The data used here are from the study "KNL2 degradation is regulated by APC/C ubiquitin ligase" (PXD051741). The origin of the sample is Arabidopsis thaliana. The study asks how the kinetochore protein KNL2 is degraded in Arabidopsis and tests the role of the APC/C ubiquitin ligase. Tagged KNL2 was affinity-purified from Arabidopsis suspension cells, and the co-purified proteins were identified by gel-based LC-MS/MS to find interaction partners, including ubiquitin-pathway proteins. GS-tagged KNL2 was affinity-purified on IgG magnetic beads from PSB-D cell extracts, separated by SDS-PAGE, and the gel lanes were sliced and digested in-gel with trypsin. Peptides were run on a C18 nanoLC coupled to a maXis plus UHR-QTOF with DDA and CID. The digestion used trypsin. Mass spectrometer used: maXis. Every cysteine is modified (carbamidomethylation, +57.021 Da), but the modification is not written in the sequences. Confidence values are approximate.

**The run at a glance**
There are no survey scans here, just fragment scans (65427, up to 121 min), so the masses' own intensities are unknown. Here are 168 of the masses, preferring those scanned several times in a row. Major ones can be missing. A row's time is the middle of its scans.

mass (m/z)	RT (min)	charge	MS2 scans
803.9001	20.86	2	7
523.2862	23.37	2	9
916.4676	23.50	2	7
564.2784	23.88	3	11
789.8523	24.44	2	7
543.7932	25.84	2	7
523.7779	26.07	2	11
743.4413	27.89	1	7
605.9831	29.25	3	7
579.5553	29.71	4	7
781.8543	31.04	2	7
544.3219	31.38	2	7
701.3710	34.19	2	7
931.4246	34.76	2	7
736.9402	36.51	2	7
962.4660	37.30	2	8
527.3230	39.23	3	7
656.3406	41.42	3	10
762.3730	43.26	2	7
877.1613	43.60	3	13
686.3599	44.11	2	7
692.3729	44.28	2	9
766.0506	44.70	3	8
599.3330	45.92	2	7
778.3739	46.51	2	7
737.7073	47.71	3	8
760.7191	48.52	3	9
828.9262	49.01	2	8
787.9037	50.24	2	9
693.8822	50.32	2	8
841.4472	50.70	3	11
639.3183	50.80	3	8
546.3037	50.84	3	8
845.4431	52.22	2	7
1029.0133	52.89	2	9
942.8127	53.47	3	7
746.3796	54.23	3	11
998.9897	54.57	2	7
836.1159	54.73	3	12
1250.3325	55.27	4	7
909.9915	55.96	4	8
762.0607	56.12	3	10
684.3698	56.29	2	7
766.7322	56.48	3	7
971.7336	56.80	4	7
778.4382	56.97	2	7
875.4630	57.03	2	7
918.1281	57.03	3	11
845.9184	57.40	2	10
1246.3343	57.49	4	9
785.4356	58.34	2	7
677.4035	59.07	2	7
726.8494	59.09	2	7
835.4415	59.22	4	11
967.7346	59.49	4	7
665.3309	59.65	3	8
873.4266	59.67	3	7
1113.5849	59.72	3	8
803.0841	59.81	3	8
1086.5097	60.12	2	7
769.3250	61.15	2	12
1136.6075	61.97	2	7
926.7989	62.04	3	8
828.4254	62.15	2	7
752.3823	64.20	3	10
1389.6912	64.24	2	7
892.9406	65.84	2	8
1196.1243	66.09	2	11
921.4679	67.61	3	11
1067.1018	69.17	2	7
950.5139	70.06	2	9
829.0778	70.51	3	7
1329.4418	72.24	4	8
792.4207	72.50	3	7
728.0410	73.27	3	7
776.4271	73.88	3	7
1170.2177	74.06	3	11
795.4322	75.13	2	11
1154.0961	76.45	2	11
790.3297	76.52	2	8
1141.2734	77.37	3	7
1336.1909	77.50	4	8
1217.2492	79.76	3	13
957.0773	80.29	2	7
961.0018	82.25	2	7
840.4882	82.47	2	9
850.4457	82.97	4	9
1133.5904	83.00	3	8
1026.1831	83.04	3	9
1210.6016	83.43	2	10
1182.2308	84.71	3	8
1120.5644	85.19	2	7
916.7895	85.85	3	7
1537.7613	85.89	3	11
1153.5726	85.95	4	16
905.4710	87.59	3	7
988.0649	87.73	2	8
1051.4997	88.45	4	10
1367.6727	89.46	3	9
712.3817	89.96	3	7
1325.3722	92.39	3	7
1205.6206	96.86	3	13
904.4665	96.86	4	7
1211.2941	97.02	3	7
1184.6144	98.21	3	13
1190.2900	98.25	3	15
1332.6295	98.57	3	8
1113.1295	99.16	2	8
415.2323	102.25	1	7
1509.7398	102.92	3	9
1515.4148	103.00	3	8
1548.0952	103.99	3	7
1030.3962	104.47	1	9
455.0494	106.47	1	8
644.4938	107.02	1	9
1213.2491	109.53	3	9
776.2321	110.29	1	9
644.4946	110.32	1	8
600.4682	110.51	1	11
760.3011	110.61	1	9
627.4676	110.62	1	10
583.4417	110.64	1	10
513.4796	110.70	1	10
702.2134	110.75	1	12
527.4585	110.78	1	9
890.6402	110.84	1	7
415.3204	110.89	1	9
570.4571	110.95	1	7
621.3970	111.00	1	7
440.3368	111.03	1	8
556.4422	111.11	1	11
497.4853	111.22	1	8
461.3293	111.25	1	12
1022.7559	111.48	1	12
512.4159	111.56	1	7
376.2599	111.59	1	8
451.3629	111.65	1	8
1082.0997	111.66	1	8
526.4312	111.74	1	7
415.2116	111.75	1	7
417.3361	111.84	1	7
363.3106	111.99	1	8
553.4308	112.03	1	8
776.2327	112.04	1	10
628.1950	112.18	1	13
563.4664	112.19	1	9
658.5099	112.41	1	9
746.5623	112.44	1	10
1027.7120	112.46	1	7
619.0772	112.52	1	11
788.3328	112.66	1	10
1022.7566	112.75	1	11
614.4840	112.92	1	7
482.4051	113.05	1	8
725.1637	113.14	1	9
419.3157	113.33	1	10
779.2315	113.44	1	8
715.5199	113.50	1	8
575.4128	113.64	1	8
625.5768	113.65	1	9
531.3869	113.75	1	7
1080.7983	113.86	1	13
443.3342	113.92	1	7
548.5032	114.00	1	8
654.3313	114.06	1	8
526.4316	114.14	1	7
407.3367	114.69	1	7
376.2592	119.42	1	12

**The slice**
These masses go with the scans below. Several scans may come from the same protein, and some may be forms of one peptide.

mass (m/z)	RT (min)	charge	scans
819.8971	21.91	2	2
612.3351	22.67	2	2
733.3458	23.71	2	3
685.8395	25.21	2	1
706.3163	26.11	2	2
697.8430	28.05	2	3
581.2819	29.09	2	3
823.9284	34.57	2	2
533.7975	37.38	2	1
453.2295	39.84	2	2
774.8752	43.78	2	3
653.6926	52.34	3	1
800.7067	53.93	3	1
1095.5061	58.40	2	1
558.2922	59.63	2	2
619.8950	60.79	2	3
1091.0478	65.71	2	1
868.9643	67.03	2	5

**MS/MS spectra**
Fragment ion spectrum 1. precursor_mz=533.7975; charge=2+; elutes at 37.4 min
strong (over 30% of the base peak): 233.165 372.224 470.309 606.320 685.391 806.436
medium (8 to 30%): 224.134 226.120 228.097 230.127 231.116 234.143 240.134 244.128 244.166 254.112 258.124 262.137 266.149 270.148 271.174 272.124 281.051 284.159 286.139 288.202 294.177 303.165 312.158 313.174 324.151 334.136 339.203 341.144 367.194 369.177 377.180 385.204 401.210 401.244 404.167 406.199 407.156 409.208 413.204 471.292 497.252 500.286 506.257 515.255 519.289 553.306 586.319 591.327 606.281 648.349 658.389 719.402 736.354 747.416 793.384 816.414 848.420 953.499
Leading candidate: IFSLSTGSVR (0.99)
Marked peaks: int. GSV-H2O 226.120; a2 233.165; int. GSV 244.128; y4-NH3 401.210; y5 519.289; y6 606.320; y7 719.402; y8 806.436; y9 953.499

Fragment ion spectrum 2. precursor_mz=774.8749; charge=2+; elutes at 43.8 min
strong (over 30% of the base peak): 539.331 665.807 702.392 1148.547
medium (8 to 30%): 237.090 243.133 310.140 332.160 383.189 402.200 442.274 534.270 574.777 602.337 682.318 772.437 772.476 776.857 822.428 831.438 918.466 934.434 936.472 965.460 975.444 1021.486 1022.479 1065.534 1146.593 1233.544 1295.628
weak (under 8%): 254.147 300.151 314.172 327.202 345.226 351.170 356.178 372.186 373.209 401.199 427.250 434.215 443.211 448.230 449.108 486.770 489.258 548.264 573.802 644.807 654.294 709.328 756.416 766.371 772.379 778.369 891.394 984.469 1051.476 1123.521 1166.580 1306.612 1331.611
Leading candidate: LEGTPDNGYLWQR (0.99)
Marked peaks: b2 243.133; b3 300.151; a4 373.209; b4-H2O 383.189; b4 401.199; y3 489.258; y9++ 574.777; y4 602.337; y11-H2O++ 644.807; b7-H2O 709.328; precursor-NH3++ 766.371; y6 822.428; y7 936.472; y8 1051.476; y9 1148.547; y11 1306.612

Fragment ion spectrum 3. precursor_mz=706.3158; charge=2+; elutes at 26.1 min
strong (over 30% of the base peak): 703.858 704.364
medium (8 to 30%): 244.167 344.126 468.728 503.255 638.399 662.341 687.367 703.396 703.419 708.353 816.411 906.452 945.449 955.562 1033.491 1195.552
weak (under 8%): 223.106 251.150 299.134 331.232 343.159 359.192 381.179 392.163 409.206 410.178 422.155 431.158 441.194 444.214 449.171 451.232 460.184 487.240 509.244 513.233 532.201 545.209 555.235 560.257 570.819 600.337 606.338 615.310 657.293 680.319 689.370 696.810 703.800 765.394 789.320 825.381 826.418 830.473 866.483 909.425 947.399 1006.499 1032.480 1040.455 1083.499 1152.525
Leading candidate: ESYSEESIQDPK (0.99)
Marked peaks: y2 244.167; y3 359.192; b4-H2O 449.171; y5 600.337; y6 687.367; y7 816.411; y8 945.449; y9 1032.480; y10 1195.552

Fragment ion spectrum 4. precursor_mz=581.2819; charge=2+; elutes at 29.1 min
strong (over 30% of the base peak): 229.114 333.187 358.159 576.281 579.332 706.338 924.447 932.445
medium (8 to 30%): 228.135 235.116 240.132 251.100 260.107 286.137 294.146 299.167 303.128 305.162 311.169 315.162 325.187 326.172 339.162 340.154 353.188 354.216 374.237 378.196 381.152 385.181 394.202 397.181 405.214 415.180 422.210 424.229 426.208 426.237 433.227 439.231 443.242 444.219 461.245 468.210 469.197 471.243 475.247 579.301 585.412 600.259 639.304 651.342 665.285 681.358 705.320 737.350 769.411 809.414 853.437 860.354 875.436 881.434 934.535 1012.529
Leading candidate: TQGGLEDQWK (0.99)
Marked peaks: y2 333.187; b5-H2O 439.231; y3-H2O 443.242; y3-NH3 444.219; y3 461.245; y4 576.281; y5 705.320; y7 875.436; y8 932.445

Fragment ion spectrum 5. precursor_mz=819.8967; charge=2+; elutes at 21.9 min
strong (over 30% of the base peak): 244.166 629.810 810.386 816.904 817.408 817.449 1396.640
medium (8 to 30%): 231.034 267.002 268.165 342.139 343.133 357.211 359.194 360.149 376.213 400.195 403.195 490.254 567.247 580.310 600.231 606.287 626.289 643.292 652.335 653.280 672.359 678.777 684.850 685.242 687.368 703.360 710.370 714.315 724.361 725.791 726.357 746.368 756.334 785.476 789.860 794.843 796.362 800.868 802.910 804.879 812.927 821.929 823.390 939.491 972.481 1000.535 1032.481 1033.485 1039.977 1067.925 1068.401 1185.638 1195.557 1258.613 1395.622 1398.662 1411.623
Against scan 3, the neutral mass is about 227.16 Da heavier. The peaks in common include that scan's y2, y3, y6, y9 and y10.
Leading candidate: VKESYSEESIQDPK (0.99)
Marked peaks: y2 244.166; b3 357.211; y3 359.194; y7-NH3++ 400.195; b7-H2O++ 403.195; y6 687.368; b7 823.390; y9 1032.481; y10 1195.557; b12 1395.622; y12 1411.623

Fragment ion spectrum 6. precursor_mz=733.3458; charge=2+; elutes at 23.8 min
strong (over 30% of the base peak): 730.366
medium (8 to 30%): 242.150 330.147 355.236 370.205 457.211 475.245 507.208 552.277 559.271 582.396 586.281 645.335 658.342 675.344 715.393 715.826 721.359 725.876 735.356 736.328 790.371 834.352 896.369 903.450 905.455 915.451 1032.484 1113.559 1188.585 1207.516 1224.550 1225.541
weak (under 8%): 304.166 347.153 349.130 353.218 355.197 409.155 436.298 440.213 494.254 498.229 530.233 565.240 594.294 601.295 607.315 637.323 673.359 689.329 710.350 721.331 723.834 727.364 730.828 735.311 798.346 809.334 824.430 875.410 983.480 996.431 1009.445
Leading candidate: LQQSLSEM[+15.9949]ADEAK (0.90)
Marked peaks: b2 242.150; b3 370.205; b4-NH3 440.213; y7 809.334; y8 896.369; y9 1009.445; y10-CH4SO 1032.484; y11-NH3 1207.516; y11 1224.550

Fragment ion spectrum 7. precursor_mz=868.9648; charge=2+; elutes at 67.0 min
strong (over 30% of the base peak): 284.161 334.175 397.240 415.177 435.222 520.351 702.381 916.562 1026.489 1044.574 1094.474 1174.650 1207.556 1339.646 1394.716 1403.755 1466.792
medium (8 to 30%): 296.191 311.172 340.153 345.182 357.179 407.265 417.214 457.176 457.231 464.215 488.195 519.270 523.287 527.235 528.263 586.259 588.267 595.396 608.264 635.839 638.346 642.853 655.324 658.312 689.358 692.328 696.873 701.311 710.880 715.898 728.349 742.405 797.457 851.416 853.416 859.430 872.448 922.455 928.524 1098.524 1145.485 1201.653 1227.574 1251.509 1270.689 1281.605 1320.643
Leading candidate: YAVTQEEPLWIIFK (0.99)
Marked peaks: b3 334.175; y3 407.265; b4-H2O 417.214; b4 435.222; int. TQEE 488.195; y4 520.351; y10-H2O++ 642.853; b6 692.328; y11++ 702.381; y7 916.562; y9 1174.650; y11 1403.755

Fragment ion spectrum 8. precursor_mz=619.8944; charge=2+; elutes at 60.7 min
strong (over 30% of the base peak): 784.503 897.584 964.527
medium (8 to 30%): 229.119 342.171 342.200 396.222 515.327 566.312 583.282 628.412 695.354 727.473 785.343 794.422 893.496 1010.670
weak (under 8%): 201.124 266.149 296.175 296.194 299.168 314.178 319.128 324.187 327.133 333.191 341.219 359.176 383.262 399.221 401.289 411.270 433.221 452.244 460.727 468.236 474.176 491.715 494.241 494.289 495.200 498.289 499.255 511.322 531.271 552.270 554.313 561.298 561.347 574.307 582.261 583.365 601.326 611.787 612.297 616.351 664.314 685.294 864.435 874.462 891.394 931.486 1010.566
Leading candidate: EVLIGVLQIVR (0.99)
Marked peaks: a2 201.124; b2 229.119; b3-H2O 324.187; int. VLQ 341.219; b3 342.200; int. VLIG 383.262; b5-H2O 494.289; y4 515.327; y5 628.412; y6 727.473; y7 784.503; y8 897.584; y9 1010.670

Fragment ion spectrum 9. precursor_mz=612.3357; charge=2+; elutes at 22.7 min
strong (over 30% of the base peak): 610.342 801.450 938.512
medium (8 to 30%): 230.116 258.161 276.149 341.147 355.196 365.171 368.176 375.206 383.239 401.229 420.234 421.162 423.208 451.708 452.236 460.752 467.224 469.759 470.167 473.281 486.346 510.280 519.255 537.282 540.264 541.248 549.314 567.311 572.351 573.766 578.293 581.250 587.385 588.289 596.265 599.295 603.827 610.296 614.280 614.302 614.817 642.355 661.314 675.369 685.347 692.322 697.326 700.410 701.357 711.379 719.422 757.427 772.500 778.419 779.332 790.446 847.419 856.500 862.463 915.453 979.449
Leading candidate: WVHTQVAVGAR (0.99)
Marked peaks: a2 258.161; y8++ 401.229; b3 423.208; b8-H2O++ 452.236; y9-H2O++ 460.752; y9++ 469.759; y5 473.281; y10-H2O++ 510.280; y6 572.351; precursor-NH3++ 603.827; y7 700.410; y8 801.450; y9 938.512

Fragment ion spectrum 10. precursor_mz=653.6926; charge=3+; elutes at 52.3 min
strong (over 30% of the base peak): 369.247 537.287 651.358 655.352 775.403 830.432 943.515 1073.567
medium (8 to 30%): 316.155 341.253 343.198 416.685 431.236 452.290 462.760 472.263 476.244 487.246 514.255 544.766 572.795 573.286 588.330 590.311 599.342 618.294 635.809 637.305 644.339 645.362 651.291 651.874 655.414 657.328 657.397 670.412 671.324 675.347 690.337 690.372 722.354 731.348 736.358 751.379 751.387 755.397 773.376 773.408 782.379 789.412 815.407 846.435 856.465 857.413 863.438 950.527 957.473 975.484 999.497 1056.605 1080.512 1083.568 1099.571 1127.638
Leading candidate: PVVVGYASLPLSTYIHSR (0.45)
Marked peaks: b5 452.290; y9++ 537.287; y5 675.347; b8-H2O 755.397; b8 773.408; y7 863.438; y9 1073.567

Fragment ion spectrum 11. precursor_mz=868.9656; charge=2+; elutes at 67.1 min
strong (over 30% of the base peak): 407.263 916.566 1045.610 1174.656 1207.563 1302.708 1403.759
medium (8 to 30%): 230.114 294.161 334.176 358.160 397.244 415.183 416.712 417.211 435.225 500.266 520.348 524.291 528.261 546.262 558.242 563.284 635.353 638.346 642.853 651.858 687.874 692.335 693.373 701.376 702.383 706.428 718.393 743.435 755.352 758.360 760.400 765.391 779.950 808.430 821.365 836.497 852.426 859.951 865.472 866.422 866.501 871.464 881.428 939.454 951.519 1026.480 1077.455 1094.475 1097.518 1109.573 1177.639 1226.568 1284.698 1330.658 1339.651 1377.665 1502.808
The same precursor as scan 7 and at about the same time. Shared peaks include scan 7's b4, b6, y3, y4, y7, y9, y11 and y11++.
Leading candidate: YAVTQEEPLWIIFK (0.99)
Marked peaks: int. TQ 230.114; b3 334.176; y3 407.263; b4-H2O 417.211; b4 435.225; y4 520.348; b5-NH3 546.262; b5 563.284; y10-H2O++ 642.853; y10++ 651.858; b6 692.335; y11-H2O++ 693.373; y11++ 702.383; y5 706.428; b7 821.365; precursor-H2O++ 859.951; y7 916.566; y8 1045.610; y9 1174.656; y10-H2O 1284.698; y10 1302.708; b11 1330.658; y11 1403.759; y12 1502.808

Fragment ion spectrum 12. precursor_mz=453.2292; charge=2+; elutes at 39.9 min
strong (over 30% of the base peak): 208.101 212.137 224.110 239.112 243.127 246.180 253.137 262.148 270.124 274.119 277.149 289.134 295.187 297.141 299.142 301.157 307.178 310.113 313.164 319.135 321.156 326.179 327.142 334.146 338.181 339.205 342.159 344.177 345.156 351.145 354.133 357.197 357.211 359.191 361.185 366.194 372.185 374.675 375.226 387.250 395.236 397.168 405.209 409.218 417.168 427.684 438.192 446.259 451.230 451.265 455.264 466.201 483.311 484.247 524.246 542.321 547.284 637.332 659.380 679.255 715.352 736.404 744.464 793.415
Leading candidate: WSWAEVK (0.50)
Marked peaks: y2 246.180; b2 274.119; y3-H2O 357.211; y3 375.226; y4 446.259

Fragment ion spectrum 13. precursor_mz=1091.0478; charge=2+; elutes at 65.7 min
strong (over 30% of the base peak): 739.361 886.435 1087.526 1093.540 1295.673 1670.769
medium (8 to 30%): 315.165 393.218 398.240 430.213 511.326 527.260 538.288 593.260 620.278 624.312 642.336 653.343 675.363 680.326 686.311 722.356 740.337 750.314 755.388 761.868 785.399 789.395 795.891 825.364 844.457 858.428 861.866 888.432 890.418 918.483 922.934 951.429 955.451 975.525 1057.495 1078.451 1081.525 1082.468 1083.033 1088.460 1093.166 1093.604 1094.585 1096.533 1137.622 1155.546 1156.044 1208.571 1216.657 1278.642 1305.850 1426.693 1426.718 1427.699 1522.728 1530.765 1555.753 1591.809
Leading candidate: VGQILDEMPVFYNLNATEK (0.90)
Marked peaks: b4 398.240; b5 511.326; y6 675.363; b7 755.388; y7 789.395; b8 886.435; y9-H2O 1081.525; y11-NH3 1278.642; y11 1295.673; y12 1426.693; y12 isotope 1427.699; y13 1555.753; y14 1670.769

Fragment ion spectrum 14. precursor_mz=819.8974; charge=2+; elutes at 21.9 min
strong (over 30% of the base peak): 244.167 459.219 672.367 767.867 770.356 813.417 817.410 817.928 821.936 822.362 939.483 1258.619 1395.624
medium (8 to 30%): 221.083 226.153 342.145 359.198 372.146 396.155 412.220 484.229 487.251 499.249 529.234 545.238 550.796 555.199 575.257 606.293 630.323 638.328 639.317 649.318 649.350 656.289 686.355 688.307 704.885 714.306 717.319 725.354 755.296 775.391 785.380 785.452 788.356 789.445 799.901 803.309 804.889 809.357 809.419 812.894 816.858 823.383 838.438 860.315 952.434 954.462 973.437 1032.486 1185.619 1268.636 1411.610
Same precursor as scan 5 and at about the same time. The peaks in common include scan 5's b7, b12, y2, y3, y9 and y12.
Leading candidate: VKESYSEESIQDPK (0.99)
Marked peaks: y2-H2O 226.153; y2 244.167; y3 359.198; y4 487.251; y13++ 770.356; b7 823.383; b8 952.434; y9 1032.486; b12 1395.624; y12 1411.610

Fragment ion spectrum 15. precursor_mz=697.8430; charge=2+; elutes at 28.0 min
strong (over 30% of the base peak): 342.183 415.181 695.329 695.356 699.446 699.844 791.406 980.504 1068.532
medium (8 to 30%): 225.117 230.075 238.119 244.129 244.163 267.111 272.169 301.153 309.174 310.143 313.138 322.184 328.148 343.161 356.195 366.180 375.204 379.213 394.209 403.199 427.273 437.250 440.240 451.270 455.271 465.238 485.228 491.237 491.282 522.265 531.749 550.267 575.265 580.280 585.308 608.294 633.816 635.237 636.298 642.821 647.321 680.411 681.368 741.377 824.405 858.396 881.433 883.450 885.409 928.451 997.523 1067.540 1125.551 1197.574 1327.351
Leading candidate: TPESPAASYSSGLK (0.90)
Marked peaks: b3-H2O 310.143; b3 328.148; b4 415.181; y5 491.282; b7-H2O 636.298; y13++ 647.321; y7 741.377; y9 883.450; y10 980.504; y11 1067.540

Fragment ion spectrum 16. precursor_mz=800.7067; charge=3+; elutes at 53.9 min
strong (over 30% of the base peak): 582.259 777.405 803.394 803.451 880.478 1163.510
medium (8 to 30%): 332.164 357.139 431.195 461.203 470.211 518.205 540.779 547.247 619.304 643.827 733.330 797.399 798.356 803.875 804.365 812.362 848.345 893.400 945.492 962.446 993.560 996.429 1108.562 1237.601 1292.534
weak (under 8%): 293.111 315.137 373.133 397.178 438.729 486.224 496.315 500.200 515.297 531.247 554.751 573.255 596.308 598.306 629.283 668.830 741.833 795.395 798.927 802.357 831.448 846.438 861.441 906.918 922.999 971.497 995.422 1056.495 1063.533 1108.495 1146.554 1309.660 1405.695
Leading candidate: HFGQPPLPAYEPAFDWENER (0.90)
Marked peaks: int. YE 293.111; int. ENE 373.133; int. PAFD 431.195; int. PAYE 461.203; b4 470.211; y4 547.247; y9-H2O++ 573.255; y9++ 582.259; b11++ 619.304; y5 733.330; b7 777.405; y13++ 812.362; y6 848.345; b9 945.492; y7 995.422; b10 1108.562; y9 1163.510; b11 1237.601; y10 1292.534; b13 1405.695

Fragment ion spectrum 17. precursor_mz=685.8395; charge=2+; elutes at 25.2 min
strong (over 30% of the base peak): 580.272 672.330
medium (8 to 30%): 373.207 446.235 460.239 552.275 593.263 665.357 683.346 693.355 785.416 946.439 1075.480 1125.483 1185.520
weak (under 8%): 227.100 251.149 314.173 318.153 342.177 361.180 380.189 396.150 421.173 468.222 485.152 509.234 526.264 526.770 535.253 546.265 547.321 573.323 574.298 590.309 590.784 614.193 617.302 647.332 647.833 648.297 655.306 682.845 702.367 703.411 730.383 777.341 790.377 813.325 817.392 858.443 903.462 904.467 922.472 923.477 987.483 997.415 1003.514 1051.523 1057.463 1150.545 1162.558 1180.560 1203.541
Leading candidate: GSSVHITDGPCLK (0.35)
Marked peaks: b5 468.222; y5 574.298; y7 790.377; y8 903.462

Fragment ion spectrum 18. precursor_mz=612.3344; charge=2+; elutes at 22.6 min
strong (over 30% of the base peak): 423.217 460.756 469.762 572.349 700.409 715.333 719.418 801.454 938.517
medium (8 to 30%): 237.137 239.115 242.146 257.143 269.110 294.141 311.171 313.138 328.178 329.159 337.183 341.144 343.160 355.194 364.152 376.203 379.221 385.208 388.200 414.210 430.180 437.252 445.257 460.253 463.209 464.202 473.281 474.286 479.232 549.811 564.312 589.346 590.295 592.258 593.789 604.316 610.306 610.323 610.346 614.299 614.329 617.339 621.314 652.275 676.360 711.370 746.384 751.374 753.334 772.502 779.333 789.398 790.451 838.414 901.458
The same precursor as scan 9 and at about the same time. The peaks in common include that scan's b3, y5, y6, y7, y8, y9 and y9++.
Leading candidate: WVHTQVAVGAR (0.99)
Marked peaks: b6++ 376.203; b3 423.217; y9-H2O++ 460.756; y9++ 469.762; y5 473.281; y6 572.349; y7 700.409; b6 751.374; y8 801.454; y9 938.517

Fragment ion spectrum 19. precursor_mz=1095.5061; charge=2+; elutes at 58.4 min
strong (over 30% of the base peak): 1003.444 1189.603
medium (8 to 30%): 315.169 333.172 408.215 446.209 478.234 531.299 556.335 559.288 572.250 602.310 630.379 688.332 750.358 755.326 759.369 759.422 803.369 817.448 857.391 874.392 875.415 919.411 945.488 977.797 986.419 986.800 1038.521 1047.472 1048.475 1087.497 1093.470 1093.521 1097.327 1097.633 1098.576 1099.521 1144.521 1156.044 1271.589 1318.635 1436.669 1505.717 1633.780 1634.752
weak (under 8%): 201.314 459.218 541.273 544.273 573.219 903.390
Leading candidate: LSEDFYFQIQPTEMQDAK (0.60)
Marked peaks: y3-H2O 315.169; y3 333.172; b6 755.326; y8 919.411; y16-H2O++ 986.419; y9 1047.472; y9 isotope 1048.475; b10 1271.589

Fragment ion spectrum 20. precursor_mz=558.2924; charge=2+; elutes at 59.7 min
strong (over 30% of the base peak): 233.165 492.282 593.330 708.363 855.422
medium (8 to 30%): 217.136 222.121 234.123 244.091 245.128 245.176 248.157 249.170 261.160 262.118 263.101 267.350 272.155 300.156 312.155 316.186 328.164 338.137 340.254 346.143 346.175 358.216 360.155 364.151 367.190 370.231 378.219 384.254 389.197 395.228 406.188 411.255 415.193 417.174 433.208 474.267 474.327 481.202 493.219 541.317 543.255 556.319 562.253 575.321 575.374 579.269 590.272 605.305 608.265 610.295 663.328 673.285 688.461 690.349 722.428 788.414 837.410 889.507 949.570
Leading candidate: FLFDTPFTK (0.99)
Marked peaks: a2 233.165; int. PF 245.128; y2 248.157; b2 261.160; int. FD 263.101; int. TPF-H2O 328.164; int. FDT-H2O 346.143; int. TPF 346.175; int. FDT 364.151; y3 395.228; y4-H2O 474.267; y4 492.282; y5-H2O 575.321; y5 593.330; y6-H2O 690.349; y6 708.363; y7-H2O 837.410; y7 855.422

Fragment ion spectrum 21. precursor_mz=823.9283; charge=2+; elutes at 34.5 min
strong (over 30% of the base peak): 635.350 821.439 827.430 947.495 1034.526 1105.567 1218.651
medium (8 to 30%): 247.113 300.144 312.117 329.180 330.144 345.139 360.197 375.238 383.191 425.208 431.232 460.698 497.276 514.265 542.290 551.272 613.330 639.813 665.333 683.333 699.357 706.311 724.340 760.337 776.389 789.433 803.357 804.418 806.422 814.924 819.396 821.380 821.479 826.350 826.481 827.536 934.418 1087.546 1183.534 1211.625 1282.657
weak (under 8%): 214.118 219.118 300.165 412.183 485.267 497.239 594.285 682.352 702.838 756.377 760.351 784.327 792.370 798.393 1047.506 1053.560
Leading candidate: VNSQLASPSQPYSLR (0.99)
Marked peaks: b2 214.118; int. SQL 329.180; y3 375.238; b4-NH3 412.183; b5 542.290; b6 613.330; y5 635.350; y12-NH3++ 665.333; b7-H2O 682.352; b7-NH3 683.333; precursor-H2O++ 814.924; y8 947.495; y9 1034.526; y10-H2O 1087.546; y10 1105.567; y11 1218.651

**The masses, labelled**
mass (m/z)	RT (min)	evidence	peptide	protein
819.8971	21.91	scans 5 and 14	VKESYSEESIQDPK	SPK1
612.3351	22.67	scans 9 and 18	WVHTQVAVGAR	SPK1
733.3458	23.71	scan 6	LQQSLSEM[+15.9949]ADEAK	SPK1
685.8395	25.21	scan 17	GSSVHITDGPCLK (only a guess)	At3g27400, if the peptide is right
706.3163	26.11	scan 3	ESYSEESIQDPK	SPK1
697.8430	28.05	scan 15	TPESPAASYSSGLK	SPK1
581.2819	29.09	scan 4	TQGGLEDQWK	SPK1
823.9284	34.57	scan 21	VNSQLASPSQPYSLR	SPK1
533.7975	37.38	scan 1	IFSLSTGSVR	SPK1
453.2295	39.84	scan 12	WSWAEVK (uncertain)	SPK1, if the peptide is right
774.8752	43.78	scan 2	LEGTPDNGYLWQR	SPK1
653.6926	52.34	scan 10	PVVVGYASLPLSTYIHSR (only a guess)	SPK1, if the peptide is right
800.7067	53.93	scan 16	HFGQPPLPAYEPAFDWENER	SPK1
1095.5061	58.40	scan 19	LSEDFYFQIQPTEMQDAK (uncertain)	SPK1, if the peptide is right
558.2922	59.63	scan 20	FLFDTPFTK	SPK1
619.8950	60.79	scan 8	EVLIGVLQIVR	SPK1
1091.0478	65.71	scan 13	VGQILDEMPVFYNLNATEK	SPK1
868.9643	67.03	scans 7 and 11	YAVTQEEPLWIIFK	At3g27400

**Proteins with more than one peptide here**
- Scans 1, 2, 3, 4, 5, 6, 8, 9, 13, 14, 15, 16, 18, 20 and 21: 13 peptides of Guanine nucleotide exchange factor SPIKE 1 (SPK1, Q8SAB7). These scans cover residues 112-131, 139-152, 340-353, 514-524, 964-982, 984-994, 1076-1103, 1295-1307, 1632-1641, 1648-1656 and 1660-1669 of its 1830 residues. Scans 10, 12 and 19 may belong here too.